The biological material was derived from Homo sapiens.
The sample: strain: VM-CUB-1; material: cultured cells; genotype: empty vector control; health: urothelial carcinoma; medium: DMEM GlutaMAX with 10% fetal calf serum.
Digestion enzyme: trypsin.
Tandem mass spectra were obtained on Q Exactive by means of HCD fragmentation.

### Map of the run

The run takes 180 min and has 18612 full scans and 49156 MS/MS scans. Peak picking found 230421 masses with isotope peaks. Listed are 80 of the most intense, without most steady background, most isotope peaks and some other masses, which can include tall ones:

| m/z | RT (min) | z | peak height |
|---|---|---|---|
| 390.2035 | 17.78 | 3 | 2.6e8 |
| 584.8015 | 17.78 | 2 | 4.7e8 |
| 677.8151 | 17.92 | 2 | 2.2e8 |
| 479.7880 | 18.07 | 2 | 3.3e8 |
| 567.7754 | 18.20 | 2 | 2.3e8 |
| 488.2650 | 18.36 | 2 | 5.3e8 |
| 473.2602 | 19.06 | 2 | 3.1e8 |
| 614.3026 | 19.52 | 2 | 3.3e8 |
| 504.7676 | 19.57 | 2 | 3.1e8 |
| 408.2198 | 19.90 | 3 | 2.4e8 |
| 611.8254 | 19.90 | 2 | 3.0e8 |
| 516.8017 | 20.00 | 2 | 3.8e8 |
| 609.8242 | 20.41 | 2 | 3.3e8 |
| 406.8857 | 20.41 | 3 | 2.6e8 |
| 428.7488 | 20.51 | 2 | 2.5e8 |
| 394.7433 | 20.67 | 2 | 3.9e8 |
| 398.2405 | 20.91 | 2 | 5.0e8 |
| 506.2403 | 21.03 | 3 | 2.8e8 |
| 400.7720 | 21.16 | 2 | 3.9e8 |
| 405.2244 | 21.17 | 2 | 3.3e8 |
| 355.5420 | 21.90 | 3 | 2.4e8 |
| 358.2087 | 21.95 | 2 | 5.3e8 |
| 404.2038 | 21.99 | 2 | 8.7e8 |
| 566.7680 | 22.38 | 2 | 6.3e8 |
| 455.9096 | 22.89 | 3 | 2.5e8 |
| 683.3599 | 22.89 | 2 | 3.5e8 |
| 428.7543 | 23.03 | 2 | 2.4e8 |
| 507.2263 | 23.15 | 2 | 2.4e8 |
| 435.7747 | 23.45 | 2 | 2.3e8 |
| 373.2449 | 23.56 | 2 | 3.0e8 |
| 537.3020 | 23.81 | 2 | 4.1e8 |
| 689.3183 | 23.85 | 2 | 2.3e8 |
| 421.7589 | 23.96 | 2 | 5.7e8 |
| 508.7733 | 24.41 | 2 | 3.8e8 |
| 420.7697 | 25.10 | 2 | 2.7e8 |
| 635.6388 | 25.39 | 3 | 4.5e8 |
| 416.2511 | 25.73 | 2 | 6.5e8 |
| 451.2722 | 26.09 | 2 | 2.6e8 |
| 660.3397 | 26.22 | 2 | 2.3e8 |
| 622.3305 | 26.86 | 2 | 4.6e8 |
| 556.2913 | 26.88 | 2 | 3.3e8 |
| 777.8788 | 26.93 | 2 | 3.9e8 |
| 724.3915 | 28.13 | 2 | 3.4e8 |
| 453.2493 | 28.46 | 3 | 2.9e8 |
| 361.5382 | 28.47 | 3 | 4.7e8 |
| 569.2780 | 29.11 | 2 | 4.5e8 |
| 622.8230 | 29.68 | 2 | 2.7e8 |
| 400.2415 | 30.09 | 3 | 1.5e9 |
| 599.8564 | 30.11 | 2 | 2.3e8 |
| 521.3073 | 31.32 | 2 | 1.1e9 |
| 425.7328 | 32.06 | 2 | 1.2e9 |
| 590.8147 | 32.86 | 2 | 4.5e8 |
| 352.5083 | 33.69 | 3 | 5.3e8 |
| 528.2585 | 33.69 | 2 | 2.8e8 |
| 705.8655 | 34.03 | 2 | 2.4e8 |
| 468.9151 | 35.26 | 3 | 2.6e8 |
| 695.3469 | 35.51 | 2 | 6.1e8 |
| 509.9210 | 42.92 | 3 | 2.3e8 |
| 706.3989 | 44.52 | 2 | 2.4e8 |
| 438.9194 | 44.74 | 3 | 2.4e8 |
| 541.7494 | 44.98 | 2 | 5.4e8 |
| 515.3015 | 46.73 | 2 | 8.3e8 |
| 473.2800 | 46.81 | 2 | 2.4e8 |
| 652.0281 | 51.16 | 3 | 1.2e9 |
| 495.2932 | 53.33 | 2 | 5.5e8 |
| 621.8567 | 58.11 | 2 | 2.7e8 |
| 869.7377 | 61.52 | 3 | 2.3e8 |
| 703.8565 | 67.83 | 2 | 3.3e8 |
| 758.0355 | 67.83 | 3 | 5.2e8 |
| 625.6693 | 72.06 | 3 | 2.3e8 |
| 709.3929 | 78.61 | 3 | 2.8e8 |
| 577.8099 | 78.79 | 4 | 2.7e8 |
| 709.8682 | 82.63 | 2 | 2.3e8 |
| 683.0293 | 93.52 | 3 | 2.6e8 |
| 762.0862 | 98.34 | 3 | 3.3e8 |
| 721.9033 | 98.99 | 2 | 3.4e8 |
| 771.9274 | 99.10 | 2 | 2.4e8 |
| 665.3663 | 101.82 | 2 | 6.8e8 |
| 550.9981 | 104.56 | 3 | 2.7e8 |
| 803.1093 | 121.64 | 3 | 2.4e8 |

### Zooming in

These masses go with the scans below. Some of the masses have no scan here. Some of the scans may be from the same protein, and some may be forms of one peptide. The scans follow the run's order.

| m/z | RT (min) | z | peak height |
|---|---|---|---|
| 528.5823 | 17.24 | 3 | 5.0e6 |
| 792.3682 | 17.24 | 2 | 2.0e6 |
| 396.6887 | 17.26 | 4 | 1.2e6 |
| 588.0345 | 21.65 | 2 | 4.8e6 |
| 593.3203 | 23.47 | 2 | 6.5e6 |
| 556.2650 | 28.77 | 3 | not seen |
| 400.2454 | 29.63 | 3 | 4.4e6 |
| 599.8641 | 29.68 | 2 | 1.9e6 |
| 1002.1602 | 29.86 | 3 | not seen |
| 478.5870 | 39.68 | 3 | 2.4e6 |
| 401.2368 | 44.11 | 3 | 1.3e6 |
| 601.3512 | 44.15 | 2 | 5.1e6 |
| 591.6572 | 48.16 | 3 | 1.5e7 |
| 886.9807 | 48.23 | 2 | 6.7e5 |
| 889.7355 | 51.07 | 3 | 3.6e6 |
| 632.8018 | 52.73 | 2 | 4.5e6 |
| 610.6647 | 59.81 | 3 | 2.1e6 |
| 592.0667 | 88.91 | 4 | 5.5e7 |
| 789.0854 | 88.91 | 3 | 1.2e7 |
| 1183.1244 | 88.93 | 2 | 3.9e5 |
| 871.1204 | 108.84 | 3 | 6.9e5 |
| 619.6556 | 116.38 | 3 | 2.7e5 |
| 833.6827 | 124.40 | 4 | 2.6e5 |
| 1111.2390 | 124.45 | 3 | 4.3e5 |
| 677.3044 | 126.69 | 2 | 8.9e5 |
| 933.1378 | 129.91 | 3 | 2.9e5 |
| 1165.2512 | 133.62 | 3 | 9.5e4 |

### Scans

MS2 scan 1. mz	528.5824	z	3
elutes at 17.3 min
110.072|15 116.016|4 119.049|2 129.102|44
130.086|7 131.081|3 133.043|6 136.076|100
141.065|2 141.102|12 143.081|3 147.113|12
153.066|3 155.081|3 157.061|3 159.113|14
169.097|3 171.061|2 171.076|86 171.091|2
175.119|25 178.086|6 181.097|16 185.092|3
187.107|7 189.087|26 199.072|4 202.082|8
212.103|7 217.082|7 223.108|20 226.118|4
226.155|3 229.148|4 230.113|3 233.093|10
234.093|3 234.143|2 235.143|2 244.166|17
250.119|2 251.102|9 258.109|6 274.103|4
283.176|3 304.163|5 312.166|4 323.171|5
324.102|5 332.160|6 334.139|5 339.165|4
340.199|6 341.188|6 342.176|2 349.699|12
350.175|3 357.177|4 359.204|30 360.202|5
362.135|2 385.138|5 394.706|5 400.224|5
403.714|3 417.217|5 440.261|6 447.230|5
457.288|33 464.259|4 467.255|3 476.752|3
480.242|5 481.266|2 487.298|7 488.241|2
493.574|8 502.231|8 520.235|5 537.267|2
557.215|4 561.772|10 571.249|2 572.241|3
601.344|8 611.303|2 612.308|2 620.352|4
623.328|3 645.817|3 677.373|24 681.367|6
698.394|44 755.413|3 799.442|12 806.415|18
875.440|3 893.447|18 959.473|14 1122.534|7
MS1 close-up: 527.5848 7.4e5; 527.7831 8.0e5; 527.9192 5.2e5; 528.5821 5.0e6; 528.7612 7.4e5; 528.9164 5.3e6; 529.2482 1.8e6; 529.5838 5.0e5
Candidates:
1) DASSTYSQVENLNR | strong, 90%
Protein: Leucine-rich repeat and WD repeat-containing protein 1 (LRWD1, Q9UFC0)
Fragment annotation: 136.076 [imm. Y], 175.119 [y1+], 274.103 [b3+], 323.171 [y5++], 480.242 [y8++], 561.772 [y9++], 612.308 [y10++], 959.473 [y8+], 1122.534 [y9+]

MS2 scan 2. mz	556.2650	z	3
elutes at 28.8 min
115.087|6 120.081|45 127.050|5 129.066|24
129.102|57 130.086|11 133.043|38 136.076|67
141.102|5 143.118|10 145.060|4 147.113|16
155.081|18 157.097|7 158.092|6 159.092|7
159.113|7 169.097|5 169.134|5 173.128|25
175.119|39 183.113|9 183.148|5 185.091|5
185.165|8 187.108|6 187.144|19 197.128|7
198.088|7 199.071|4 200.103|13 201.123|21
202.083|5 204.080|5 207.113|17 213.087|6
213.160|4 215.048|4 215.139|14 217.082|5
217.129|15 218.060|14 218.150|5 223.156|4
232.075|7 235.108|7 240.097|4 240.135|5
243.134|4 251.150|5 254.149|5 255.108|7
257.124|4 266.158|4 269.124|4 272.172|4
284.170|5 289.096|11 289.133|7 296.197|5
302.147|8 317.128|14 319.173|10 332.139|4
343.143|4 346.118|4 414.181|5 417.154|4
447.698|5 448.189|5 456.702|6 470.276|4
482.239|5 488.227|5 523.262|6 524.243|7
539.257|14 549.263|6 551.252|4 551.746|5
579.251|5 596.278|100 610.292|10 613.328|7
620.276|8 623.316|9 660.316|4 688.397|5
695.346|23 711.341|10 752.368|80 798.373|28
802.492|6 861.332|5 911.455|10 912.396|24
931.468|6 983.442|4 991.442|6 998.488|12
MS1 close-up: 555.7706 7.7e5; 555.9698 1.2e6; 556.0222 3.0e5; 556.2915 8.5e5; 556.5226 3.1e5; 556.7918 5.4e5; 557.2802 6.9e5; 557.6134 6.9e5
Candidates: not identified

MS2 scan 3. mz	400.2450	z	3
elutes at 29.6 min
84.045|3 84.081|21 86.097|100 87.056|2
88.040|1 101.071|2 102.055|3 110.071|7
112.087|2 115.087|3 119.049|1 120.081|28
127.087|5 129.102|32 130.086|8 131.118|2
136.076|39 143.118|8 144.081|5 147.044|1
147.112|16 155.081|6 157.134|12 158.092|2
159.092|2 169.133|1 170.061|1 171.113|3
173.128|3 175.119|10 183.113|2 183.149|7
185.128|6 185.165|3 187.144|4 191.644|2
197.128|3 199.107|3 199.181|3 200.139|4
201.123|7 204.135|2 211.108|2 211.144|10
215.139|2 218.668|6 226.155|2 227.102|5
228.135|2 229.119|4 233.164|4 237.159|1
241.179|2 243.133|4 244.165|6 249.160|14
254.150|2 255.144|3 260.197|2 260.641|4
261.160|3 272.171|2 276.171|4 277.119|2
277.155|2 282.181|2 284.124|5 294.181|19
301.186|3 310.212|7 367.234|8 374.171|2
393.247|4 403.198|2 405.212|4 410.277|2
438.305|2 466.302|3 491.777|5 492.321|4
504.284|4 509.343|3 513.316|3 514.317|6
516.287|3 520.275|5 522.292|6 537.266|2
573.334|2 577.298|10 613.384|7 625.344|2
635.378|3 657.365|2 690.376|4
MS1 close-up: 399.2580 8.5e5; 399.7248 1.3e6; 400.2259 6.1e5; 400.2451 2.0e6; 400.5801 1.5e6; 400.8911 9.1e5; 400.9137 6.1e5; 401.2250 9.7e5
Candidates:
1) AKPLVLGPEFK | very strong, 99%
Protein: N-acetylgalactosaminyltransferase 7 (GALNT7, Q86SF2)
Fragment annotation: 84.045 [imm. E-H2O], 84.081 [imm. K-NH3], 86.097 [imm. L/I], 102.055 [imm. E], 120.081 [imm. F], 129.102 [y1-H2O+], 130.086 [y1-NH3+], 147.112 [y1+], 183.113 [b2-NH3+], 197.128 [b4-NH3++], 200.139 [b2+], 260.641 [y4++], 276.171 [y2-H2O+], 277.155 [y2-NH3+], 284.124 [GPE internal], 294.181 [y2+], 310.212 [PLV internal], 367.234 [VLGP internal], 374.171 [PEF internal], 393.247 [b4-NH3+], 405.212 [y3-H2O+], 410.277 [b4+], 438.305 [KPLV internal], 492.321 [b5-NH3+], 509.343 [b5+], 520.275 [y4+], 577.298 [y5+], 690.376 [y6+]

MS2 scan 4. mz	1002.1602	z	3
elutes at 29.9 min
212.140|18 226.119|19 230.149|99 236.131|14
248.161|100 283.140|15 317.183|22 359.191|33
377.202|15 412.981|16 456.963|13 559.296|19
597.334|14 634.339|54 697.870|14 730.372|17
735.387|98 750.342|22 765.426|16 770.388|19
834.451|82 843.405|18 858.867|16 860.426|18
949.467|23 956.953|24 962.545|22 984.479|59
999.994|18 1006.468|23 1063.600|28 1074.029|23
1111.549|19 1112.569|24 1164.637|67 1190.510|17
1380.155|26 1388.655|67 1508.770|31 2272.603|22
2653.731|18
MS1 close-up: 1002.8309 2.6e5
Candidates:
1) TKSENGLEFTSSGSANTETTKVTGSLETK | very strong, 99%
Protein: Non-selective voltage-gated ion channel VDAC1 (VDAC1, P21796)
Fragment annotation: 212.140 [b2-H2O+], 230.149 [b2+], 248.161 [y2+], 317.183 [b3+], 359.191 [y3-H2O+], 377.202 [y3+], 634.339 [y6+], 697.870 [y13++], 730.372 [b7+], 735.387 [y7+], 834.451 [y8+], 949.467 [y19++], 962.545 [y9+], 999.994 [y20++], 1006.468 [b9+], 1063.600 [y10+], 1164.637 [y11+], 1508.770 [y14+]

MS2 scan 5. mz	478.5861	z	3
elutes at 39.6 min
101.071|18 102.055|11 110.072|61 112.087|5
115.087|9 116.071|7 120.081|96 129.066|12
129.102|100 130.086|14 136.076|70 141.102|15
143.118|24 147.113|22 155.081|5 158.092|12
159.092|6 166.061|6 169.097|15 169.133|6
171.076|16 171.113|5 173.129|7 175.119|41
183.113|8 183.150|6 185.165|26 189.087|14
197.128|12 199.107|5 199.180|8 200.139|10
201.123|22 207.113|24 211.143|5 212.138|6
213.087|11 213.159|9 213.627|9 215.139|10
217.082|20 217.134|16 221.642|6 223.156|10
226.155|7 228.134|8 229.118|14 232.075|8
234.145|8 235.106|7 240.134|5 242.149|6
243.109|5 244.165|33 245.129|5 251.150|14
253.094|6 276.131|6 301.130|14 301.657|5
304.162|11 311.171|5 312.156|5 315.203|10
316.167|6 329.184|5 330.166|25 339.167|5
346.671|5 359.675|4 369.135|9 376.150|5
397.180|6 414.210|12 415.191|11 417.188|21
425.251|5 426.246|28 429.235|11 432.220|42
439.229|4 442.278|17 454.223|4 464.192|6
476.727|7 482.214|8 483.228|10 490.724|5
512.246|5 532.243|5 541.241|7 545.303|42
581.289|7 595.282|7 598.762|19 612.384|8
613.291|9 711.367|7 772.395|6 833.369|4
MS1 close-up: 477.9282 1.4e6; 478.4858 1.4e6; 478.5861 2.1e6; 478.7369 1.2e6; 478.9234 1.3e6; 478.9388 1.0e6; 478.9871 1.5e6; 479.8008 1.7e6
Candidates:
1) SLWFPSDLAELR | weak, 50%
Protein: Transmembrane protein 41A (TMEM41A, Q96HV5), if the peptide is right
Fragment annotation: 102.055 [imm. E], 112.087 [imm. R-NH3], 120.081 [imm. F], 158.092 [y1-NH3+], 159.092 [imm. W], 173.129 [a2+], 175.119 [y1+], 183.113 [b2-H2O+], 201.123 [b2+], 833.369 [b7+]

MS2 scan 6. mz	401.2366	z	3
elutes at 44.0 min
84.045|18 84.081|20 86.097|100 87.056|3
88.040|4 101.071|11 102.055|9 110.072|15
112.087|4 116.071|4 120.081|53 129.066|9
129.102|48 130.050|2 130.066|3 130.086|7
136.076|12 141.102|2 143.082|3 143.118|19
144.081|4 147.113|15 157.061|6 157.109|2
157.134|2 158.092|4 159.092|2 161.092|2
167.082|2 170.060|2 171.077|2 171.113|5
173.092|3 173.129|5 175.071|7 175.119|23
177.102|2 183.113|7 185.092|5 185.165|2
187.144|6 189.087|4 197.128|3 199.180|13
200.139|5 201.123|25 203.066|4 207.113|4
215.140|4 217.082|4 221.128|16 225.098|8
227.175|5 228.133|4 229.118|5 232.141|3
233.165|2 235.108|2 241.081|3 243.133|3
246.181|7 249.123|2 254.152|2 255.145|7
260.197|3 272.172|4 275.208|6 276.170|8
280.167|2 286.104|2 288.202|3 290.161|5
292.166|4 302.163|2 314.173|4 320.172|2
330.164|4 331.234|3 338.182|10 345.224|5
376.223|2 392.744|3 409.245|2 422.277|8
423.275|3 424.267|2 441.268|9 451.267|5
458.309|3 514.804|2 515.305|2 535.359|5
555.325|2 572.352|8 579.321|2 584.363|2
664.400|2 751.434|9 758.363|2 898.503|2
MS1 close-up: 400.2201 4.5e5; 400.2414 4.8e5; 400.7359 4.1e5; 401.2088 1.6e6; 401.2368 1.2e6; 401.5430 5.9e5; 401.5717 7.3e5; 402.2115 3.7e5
Candidates:
1) HSLLQTLYKV | very strong, 98%
Protein: Ran GTPase-activating protein 1 (RANGAP1, P46060)
Fragment annotation: 84.045 [imm. Q-NH3], 84.081 [imm. K-NH3], 86.097 [imm. L/I], 101.071 [imm. Q], 110.072 [imm. H], 136.076 [imm. Y], 225.098 [b2+], 246.181 [y2+], 320.172 [b3-H2O+], 338.182 [b3+], 376.223 [y6++], 409.245 [y3+], 423.275 [a4+], 451.267 [b4+], 579.321 [b5+], 751.434 [y6+]

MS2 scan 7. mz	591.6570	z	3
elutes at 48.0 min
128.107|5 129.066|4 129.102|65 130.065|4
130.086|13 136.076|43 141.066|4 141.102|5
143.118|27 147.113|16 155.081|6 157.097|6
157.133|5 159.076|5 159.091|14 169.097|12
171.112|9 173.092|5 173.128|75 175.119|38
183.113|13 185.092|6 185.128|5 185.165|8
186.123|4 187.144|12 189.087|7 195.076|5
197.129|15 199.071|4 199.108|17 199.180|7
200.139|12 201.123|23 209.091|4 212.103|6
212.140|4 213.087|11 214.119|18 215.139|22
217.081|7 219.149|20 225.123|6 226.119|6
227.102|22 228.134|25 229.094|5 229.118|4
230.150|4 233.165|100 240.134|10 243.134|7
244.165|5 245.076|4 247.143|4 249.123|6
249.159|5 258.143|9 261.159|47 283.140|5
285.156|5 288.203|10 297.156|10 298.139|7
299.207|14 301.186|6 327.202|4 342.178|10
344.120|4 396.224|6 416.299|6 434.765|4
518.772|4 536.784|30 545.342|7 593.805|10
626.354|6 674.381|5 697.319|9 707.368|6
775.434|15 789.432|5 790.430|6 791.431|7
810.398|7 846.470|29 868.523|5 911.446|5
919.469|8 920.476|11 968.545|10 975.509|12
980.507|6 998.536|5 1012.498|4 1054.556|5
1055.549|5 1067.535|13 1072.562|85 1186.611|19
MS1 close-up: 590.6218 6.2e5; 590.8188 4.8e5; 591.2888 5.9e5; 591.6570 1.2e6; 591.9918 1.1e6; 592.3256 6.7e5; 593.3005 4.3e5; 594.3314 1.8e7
Candidates:
1) IFVGGLNPEATEEKIR | very strong, 99%
Protein: a variant or close relative of Heterogeneous nuclear ribonucleoprotein A/B (HNRNPAB, Q99729)
Fragment annotation: 175.119 [y1+], 200.139 [y3-NH3++], 214.119 [VGG internal], 228.134 [GGL internal], 233.165 [a2+], 261.159 [b2+], 285.156 [GLN internal], 288.203 [y2+], 298.139 [PEA internal], 327.202 [VGGL internal], 342.178 [GGLN internal], 416.299 [y3+], 536.784 [y9++], 545.342 [y4+], 593.805 [y10++], 674.381 [y5+], 707.368 [y13++], 775.434 [y6+], 846.470 [y7+], 975.509 [y8+], 980.507 [b10-H2O+], 998.536 [b10+], 1054.556 [y9-H2O+], 1055.549 [y9-NH3+], 1072.562 [y9+], 1186.611 [y10+]

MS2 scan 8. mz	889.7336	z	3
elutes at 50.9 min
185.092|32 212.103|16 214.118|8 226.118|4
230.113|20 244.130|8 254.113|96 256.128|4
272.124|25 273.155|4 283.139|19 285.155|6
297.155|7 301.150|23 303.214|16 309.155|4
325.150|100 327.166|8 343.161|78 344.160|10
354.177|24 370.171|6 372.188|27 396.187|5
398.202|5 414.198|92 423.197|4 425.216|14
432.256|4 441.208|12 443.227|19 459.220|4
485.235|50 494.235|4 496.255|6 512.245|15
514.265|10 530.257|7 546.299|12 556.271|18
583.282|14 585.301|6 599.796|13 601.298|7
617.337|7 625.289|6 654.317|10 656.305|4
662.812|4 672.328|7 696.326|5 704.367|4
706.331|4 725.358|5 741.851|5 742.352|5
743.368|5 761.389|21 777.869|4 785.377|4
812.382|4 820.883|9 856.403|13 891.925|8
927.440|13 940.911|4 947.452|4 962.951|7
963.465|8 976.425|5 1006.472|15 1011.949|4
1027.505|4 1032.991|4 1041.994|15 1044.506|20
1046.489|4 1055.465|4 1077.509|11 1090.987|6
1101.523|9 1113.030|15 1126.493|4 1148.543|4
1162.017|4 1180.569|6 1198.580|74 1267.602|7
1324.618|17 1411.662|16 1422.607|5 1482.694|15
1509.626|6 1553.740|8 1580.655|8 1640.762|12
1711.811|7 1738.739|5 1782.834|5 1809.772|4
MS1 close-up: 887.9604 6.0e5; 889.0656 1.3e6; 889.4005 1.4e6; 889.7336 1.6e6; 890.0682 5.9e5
Candidates:
1) GGPGGGMVGGGGHRPHEGPGGGMGNSSGHR | very weak, 25%
2) DYADSNC[Carbamidomethyl]LKTSGIKSQDC[Carbamidomethyl]HSHSR isolated at M+1 | very weak, 10%
Different peptides fit this precursor.
Fragment annotation (first sequence): 212.103 [b3+], 696.326 [y7-H2O+], 1077.509 [y23++], 1809.772 [y18-NH3+]

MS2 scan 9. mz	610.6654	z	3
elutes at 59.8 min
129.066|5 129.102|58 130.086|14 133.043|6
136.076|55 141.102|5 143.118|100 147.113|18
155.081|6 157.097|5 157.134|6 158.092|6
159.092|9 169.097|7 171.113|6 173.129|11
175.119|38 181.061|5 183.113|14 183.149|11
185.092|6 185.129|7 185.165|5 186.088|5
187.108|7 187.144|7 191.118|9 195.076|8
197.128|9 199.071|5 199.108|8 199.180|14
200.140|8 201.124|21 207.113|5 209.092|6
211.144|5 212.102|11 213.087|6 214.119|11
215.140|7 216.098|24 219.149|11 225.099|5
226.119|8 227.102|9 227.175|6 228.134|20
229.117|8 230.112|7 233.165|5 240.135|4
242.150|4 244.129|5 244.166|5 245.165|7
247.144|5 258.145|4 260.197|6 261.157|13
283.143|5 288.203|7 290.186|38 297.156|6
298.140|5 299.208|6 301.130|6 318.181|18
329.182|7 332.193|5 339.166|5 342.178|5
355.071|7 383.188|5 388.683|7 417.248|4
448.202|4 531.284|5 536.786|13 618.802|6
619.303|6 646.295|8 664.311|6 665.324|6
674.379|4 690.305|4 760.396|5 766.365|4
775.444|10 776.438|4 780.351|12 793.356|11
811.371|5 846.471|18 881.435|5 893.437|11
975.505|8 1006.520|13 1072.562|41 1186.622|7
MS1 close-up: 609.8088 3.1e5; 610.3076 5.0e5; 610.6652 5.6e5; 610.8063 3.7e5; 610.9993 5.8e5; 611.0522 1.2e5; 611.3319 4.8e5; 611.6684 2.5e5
Compared with scan 7, this peptide measures about 57.03 Da heavier. The peaks in common include scan 7's y2+, y5+, y6+, y7+, y8+, y9+, y9++ and y10+. Moved by the same mass: that scan's b2+ to 318.181.
Candidates:
1) [Carbamidomethyl]-IFVGGLNPEATEEKIR | strong, 90%
Protein: a variant or close relative of Heterogeneous nuclear ribonucleoprotein A/B (HNRNPAB, Q99729)
Fragment annotation: 143.118 [a1+], 158.092 [y1-NH3+], 171.113 [b1+], 175.119 [y1+], 200.140 [y3-NH3++], 214.119 [VGG internal], 228.134 [GGL internal], 288.203 [y2+], 290.186 [a2+], 298.140 [PEA internal], 318.181 [b2+], 329.182 [y5-NH3++], 342.178 [GGLN internal], 417.248 [b3+], 531.284 [b5+], 536.786 [y9++], 674.379 [y5+], 775.444 [y6+], 846.471 [y7+], 975.505 [y8+], 1072.562 [y9+], 1186.622 [y10+]

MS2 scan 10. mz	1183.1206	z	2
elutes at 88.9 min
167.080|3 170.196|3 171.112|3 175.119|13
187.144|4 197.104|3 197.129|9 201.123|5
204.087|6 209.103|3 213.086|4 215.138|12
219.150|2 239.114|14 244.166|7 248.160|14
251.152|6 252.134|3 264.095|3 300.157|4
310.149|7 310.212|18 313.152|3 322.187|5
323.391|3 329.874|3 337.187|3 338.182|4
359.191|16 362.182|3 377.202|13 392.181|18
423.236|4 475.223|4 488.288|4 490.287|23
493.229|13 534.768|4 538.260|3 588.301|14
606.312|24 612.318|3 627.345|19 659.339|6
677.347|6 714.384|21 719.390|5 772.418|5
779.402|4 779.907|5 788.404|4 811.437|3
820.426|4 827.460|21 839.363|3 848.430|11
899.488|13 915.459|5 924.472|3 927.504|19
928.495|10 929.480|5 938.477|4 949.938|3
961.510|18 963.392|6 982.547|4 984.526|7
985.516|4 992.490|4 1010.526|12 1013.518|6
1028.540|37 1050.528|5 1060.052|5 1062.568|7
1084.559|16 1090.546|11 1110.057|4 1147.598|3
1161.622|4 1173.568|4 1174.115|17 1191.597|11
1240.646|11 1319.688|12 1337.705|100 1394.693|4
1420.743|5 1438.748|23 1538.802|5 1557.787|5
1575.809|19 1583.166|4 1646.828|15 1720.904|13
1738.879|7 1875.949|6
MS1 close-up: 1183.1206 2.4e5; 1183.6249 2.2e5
Candidates:
1) LTLYDIAHTPGVAADLSHIETK | very strong, 99%
Protein: Malate dehydrogenase, mitochondrial (MDH2, P40926)
Fragment annotation: 171.112 [VA internal], 187.144 [a2+], 197.129 [b2-H2O+], 201.123 [LS internal], 209.103 [AH internal], 215.138 [b2+], 239.114 [HT internal], 248.160 [y2+], 251.152 [HI internal], 310.149 [AHT internal], 310.212 [b3-H2O+], 322.187 [IAH internal], 338.182 [LSH internal], 359.191 [y3-H2O+], 377.202 [y3+], 392.181 [LYD internal], 423.236 [IAHT internal], 490.287 [y4+], 493.229 [TLYD internal], 588.301 [b5-H2O+], 606.312 [b5+], 612.318 [y12-NH3++], 627.345 [y5+], 714.384 [y6+], 719.390 [b6+], 772.418 [b7-H2O+], 779.402 [y15-H2O++], 779.907 [y15-H2O++ isotope], 788.404 [y15++], 827.460 [y7+], 924.472 [y8-H2O+], 927.504 [b8+], 929.480 [b18-H2O++], 938.477 [b18++], 1010.526 [b9-H2O+], 1013.518 [y9+], 1028.540 [b9+], 1050.528 [b20-H2O++], 1084.559 [y10+], 1110.057 [b21++], 1174.115 [parent-H2O++], 1240.646 [y12+], 1319.688 [y13-H2O+], 1337.705 [y13+], 1420.743 [y14-H2O+], 1438.748 [y14+], 1538.802 [b15+], 1557.787 [y15-H2O+], 1575.809 [y15+], 1646.828 [y16+], 1720.904 [b17-H2O+], 1738.879 [b17+], 1875.949 [b18+]

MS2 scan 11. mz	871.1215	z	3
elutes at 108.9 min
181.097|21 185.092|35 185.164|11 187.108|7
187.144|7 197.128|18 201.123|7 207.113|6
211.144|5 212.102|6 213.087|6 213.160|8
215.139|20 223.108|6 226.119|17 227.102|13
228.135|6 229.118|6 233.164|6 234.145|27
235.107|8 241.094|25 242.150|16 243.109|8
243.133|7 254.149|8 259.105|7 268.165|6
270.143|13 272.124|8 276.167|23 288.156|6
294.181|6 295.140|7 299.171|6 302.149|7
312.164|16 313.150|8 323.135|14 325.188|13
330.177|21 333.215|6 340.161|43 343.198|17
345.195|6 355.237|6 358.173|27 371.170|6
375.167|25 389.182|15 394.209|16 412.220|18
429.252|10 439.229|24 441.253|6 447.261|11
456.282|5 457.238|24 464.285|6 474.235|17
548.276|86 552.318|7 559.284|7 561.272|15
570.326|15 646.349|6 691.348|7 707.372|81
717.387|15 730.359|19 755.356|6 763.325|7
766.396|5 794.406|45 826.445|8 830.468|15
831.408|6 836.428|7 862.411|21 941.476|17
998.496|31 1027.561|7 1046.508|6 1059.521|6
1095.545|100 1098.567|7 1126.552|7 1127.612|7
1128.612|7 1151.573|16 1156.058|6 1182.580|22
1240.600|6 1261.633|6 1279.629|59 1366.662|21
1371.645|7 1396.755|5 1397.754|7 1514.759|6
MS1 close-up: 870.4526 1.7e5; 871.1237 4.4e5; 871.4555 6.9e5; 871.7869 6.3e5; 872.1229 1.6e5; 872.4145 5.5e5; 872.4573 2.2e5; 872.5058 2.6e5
Candidates:
1) GGGSVVIVSSIAAFSPSPGFSPYNVSK | very strong, 99%
Protein: Dehydrogenase/reductase SDR family member 4 (DHRS4, Q9BTZ2) (or a close relative)
Fragment annotation: 185.092 [SP internal], 185.164 [VI-CO internal], 187.108 [SV internal], 201.123 [SI internal], 207.113 [FS-CO internal], 213.160 [VI internal], 234.145 [y2+], 235.107 [FS internal], 241.094 [b4-H2O+], 259.105 [b4+], 270.143 [SSI-H2O internal], 272.124 [SPS internal], 288.156 [SSI internal], 302.149 [PGF internal], 330.177 [a5+], 333.215 [y3+], 340.161 [b5-H2O+], 343.198 [GSVV internal], 358.173 [b5+], 375.167 [PYN internal], 389.182 [SPGF internal], 429.252 [y4-H2O+], 439.229 [b6-H2O+], 447.261 [y4+], 457.238 [b6+], 474.235 [PYNV internal], 548.276 [y10++], 552.318 [b7-H2O+], 570.326 [b7+], 707.372 [y6+], 794.406 [y7+], 941.476 [y8+], 998.496 [y9+], 1095.545 [y10+], 1182.580 [y11+], 1261.633 [y12-H2O+], 1279.629 [y12+], 1366.662 [y13+]

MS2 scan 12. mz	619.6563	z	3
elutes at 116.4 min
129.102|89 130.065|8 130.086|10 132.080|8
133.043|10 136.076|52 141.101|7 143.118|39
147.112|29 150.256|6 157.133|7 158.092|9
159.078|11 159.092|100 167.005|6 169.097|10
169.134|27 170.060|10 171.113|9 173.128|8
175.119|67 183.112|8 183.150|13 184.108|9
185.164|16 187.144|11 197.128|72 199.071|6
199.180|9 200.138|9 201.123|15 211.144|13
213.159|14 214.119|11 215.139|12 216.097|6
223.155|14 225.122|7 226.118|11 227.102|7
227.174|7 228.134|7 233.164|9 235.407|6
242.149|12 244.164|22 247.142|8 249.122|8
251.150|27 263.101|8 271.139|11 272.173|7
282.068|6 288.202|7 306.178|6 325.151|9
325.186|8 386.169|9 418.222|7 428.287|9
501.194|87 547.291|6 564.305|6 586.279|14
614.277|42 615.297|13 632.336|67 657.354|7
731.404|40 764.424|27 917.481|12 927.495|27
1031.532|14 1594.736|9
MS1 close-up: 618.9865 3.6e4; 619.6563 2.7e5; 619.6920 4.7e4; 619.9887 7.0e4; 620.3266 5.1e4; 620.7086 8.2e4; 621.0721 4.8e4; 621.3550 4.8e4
Candidates:
1) [Carbamidomethyl]-VNDDIIVNWVNETLR | moderate, 75%
Protein: Plastin-2 (LCP1, P13796), if the peptide is right
Fragment annotation: 129.102 [a1+], 158.092 [y1-NH3+], 159.092 [imm. W], 175.119 [y1+], 185.164 [IV-CO internal], 187.144 [TL-CO internal], 197.128 [TL-H2O internal], 199.180 [II-CO internal], 213.159 [IV internal], 214.119 [VN internal], 215.139 [TL internal], 227.174 [II internal], 271.139 [b2+], 288.202 [y2+], 386.169 [b3+], 501.194 [b4+], 586.279 [a5+], 614.277 [b5+], 632.336 [y5+], 731.404 [y6+], 917.481 [y7+], 1031.532 [y8+]

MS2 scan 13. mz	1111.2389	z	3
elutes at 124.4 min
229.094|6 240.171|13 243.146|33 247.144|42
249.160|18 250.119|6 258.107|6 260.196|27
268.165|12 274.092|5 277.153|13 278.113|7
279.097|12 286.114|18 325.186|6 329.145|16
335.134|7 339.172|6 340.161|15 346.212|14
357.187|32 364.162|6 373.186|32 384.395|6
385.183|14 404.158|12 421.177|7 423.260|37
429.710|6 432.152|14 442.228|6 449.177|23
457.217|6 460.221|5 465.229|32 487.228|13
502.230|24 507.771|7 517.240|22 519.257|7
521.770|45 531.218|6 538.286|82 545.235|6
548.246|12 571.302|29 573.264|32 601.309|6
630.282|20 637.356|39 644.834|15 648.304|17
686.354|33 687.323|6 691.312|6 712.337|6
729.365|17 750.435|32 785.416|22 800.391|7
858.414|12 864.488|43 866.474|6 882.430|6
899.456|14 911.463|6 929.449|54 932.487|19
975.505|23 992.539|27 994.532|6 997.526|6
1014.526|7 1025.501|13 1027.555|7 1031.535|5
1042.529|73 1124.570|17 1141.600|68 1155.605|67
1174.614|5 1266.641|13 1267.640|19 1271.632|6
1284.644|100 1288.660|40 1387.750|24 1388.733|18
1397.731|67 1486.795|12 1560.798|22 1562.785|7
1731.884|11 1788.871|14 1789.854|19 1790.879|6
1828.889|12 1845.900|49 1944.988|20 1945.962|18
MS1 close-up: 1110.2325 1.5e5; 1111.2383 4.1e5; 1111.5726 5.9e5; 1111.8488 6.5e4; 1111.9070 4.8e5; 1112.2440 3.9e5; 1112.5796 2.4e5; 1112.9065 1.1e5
Candidates:
1) NKNPFQEAIVFVVGGGNYIEYQNLVDYIK | very strong, 99%
Protein: Sec1 family domain-containing protein 1 (SCFD1, Q8WVM8)
Fragment annotation: 229.094 [GGN internal], 243.146 [b2+], 247.144 [VF internal], 249.160 [YI-CO internal], 250.119 [NY-CO internal], 258.107 [QE internal], 260.196 [y2+], 277.153 [YI internal], 278.113 [NY internal], 279.097 [DY internal], 286.114 [GGGN internal], 329.145 [QEA internal], 335.134 [GNY internal], 339.172 [b3-H2O+], 340.161 [b3-NH3+], 346.212 [VFV internal], 357.187 [b3+], 373.186 [PFQ internal], 423.260 [y3+], 429.710 [b7++], 442.228 [QEAI internal], 465.229 [b8++], 487.228 [NPFQ internal], 502.230 [PFQE internal], 519.257 [YQNL internal], 521.770 [b9++], 538.286 [y4+], 571.302 [b10++], 573.264 [PFQEA internal], 601.309 [b5+], 637.356 [y5+], 644.834 [b11++], 686.354 [PFQEAI internal], 712.337 [b6-NH3+], 729.365 [b6+], 750.435 [y6+], 858.414 [b7+], 864.488 [y7+], 929.449 [b8+], 975.505 [y8-NH3+], 992.539 [y8+], 1025.501 [b9-NH3+], 1042.529 [b9+], 1124.570 [b10-NH3+], 1141.600 [b10+], 1155.605 [y9+], 1266.641 [y10-H2O+], 1267.640 [y10-NH3+], 1271.632 [b11-NH3+], 1284.644 [y10+], 1288.660 [b11+], 1387.750 [b12+], 1397.731 [y11+], 1486.795 [b13+], 1560.798 [y12+], 1731.884 [y14+], 1788.871 [y15+], 1828.889 [y16-NH3+], 1845.900 [y16+], 1944.988 [y17+]

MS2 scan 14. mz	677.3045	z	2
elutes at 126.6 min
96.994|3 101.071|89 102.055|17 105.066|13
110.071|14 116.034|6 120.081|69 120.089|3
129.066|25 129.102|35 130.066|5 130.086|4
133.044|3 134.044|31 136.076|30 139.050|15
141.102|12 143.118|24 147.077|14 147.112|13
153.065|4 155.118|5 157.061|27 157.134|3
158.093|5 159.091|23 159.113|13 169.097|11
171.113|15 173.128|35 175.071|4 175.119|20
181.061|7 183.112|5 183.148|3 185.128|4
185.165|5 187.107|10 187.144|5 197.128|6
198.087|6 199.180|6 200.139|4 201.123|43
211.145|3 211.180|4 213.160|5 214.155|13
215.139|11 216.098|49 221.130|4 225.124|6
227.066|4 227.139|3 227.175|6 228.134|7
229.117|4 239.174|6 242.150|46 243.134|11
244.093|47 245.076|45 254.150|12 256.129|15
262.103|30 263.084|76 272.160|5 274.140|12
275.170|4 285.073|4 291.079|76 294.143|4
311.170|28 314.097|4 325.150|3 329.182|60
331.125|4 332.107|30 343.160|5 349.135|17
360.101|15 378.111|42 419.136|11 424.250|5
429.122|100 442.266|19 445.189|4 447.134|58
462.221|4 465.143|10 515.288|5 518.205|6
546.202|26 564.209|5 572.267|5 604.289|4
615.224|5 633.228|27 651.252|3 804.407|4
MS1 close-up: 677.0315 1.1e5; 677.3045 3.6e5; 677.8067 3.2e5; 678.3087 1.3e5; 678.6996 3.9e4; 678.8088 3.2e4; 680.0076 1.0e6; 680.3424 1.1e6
Candidates:
1) C[Pyro-carbamidomethyl]FSSVSLQLSQD | moderate, 75%
Protein: Caveolin-2 (CAV2, P51636), if the peptide is right
Fragment annotation: 101.071 [imm. Q], 116.034 [y1-H2O+], 120.081 [imm. F], 134.044 [y1+], 244.093 [y2-H2O+], 245.076 [y2-NH3+], 256.129 [SSV-H2O internal], 262.103 [y2+], 263.084 [a2+], 274.140 [SSV internal], 291.079 [b2+], 311.170 [SLQ-H2O internal], 329.182 [SLQ internal], 331.125 [y3-H2O+], 332.107 [y3-NH3+], 349.135 [y3+], 360.101 [b3-H2O+], 378.111 [b3+], 442.266 [SLQL internal], 445.189 [y4-NH3+], 447.134 [b4-H2O+], 462.221 [y4+], 465.143 [b4+], 546.202 [b5-H2O+], 564.209 [b5+], 572.267 [y5-H2O+], 633.228 [b6-H2O+]

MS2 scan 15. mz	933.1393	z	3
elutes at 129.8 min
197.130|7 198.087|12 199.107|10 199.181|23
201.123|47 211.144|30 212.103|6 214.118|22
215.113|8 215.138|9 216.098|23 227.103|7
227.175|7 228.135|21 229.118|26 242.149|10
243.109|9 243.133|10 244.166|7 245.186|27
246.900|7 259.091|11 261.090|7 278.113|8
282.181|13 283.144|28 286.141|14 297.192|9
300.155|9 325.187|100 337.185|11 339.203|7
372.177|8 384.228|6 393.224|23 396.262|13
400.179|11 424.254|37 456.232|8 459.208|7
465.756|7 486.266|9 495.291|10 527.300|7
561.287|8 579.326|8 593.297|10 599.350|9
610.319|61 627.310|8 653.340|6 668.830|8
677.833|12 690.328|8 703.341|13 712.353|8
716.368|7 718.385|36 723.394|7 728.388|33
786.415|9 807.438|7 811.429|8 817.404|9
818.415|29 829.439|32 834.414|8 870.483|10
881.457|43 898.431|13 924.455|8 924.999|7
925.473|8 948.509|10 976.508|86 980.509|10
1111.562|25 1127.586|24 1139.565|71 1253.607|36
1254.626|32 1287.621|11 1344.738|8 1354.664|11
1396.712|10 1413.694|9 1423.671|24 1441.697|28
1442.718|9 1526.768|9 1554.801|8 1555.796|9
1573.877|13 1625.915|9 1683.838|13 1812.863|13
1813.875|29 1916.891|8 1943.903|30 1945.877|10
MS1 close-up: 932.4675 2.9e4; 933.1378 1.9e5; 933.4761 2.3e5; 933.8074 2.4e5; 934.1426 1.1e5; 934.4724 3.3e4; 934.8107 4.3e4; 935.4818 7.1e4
Candidates:
1) TLRDIETFYNTSIEEMPLNVADLI | very strong, 99%
Protein: Eukaryotic initiation factor 4A-I (EIF4A1, P60842)
Fragment annotation: 197.130 [b2-H2O+], 215.138 [b2+], 227.175 [y2-H2O+], 245.186 [y2+], 286.141 [VAD internal], 300.155 [ADL internal], 325.187 [PLN internal], 372.177 [IEE internal], 400.179 [NVAD internal], 424.254 [PLNV internal], 459.208 [DIET internal], 486.266 [b4+], 495.291 [PLNVA internal], 561.287 [b9-H2O++], 599.350 [b5+], 610.319 [PLNVAD internal], 627.310 [b10++], 668.830 [b11-H2O++], 677.833 [b11++], 712.353 [b12-H2O++], 728.388 [b6+], 811.429 [b7-H2O+], 829.439 [b7+], 898.431 [b15-NH3++], 948.509 [a8+], 976.508 [b8+], 1139.565 [b9+], 1253.607 [b10+], 1354.664 [b11+], 1413.694 [a12+], 1423.671 [b12-H2O+], 1441.697 [b12+], 1526.768 [y14-H2O+], 1812.863 [b15+], 1943.903 [b16+]

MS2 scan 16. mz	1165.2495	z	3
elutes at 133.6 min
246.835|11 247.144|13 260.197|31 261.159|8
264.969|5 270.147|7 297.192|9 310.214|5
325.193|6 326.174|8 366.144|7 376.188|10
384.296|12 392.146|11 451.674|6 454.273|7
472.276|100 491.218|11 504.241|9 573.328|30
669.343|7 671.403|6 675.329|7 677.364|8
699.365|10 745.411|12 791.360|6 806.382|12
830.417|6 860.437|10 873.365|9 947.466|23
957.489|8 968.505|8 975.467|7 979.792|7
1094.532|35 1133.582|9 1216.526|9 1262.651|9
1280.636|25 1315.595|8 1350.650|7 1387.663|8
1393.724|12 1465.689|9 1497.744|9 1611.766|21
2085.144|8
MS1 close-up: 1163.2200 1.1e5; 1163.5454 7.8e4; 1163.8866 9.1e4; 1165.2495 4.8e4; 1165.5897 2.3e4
Candidates:
1) VFSTSPAKDSLSFEDFLDLLSVFSDTATPDIK isolated at M+1 | strong, 90%
Protein: Calcium and integrin-binding protein 1 (CIB1, Q99828)
Fragment annotation: 247.144 [b2+], 260.197 [y2+], 261.159 [FL internal], 270.147 [ATP internal], 297.192 [PAK internal], 326.174 [PDI internal], 376.188 [DFL internal], 392.146 [FED internal], 472.276 [y4+], 504.241 [b5-H2O+], 573.328 [y5+], 745.411 [y7+], 806.382 [b15++], 860.437 [y8+], 947.466 [y9+], 1094.532 [y10+], 1133.582 [b11+], 1280.636 [y12+], 1350.650 [b13-NH3+], 1393.724 [y13+], 1611.766 [b15+]

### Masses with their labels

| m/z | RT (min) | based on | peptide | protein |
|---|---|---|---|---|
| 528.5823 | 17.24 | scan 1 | DASSTYSQVENLNR | LRWD1 |
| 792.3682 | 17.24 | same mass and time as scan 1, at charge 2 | DASSTYSQVENLNR | LRWD1 |
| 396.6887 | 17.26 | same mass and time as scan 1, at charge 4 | DASSTYSQVENLNR | LRWD1 |
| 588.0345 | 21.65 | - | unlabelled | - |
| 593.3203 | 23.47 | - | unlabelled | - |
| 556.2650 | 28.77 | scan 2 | unlabelled | - |
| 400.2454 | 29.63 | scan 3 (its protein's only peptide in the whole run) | AKPLVLGPEFK | GALNT7 (rests on one peptide) |
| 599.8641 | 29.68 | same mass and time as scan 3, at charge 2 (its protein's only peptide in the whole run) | AKPLVLGPEFK | GALNT7 (rests on one peptide) |
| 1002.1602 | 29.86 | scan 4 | TKSENGLEFTSSGSANTETTKVTGSLETK | VDAC1 |
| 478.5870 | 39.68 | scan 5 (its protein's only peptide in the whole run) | SLWFPSDLAELR (uncertain) | TMEM41A, if the peptide is right (rests on one peptide) |
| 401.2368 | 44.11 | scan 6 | HSLLQTLYKV | RANGAP1 |
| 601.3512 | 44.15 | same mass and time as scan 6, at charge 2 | HSLLQTLYKV | RANGAP1 |
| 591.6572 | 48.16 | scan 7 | IFVGGLNPEATEEKIR | a variant or close relative of HNRNPAB |
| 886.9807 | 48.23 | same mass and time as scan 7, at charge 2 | IFVGGLNPEATEEKIR | a variant or close relative of HNRNPAB |
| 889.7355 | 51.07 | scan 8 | GGPGGGMVGGGGHRPHEGPGGGMGNSSGHR (only a guess) | - |
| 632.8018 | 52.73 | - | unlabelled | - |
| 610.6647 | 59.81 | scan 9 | [Carbamidomethyl]-IFVGGLNPEATEEKIR | a variant or close relative of HNRNPAB |
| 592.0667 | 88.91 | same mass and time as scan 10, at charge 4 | LTLYDIAHTPGVAADLSHIETK | MDH2 |
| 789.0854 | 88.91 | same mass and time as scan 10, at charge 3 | LTLYDIAHTPGVAADLSHIETK | MDH2 |
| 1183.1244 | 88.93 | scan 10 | LTLYDIAHTPGVAADLSHIETK | MDH2 |
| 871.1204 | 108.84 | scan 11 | GGGSVVIVSSIAAFSPSPGFSPYNVSK | DHRS4 (or a close relative) |
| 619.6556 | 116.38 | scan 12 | [Carbamidomethyl]-VNDDIIVNWVNETLR (uncertain) | LCP1, if the peptide is right |
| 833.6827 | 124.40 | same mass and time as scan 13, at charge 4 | NKNPFQEAIVFVVGGGNYIEYQNLVDYIK | SCFD1 |
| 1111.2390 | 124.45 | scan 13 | NKNPFQEAIVFVVGGGNYIEYQNLVDYIK | SCFD1 |
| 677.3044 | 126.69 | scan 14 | C[Pyro-carbamidomethyl]FSSVSLQLSQD (uncertain) | CAV2, if the peptide is right |
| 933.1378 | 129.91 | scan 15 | TLRDIETFYNTSIEEMPLNVADLI | EIF4A1 |
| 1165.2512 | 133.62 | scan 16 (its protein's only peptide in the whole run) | VFSTSPAKDSLSFEDFLDLLSVFSDTATPDIK isolated at M+1 | CIB1 (rests on one peptide) |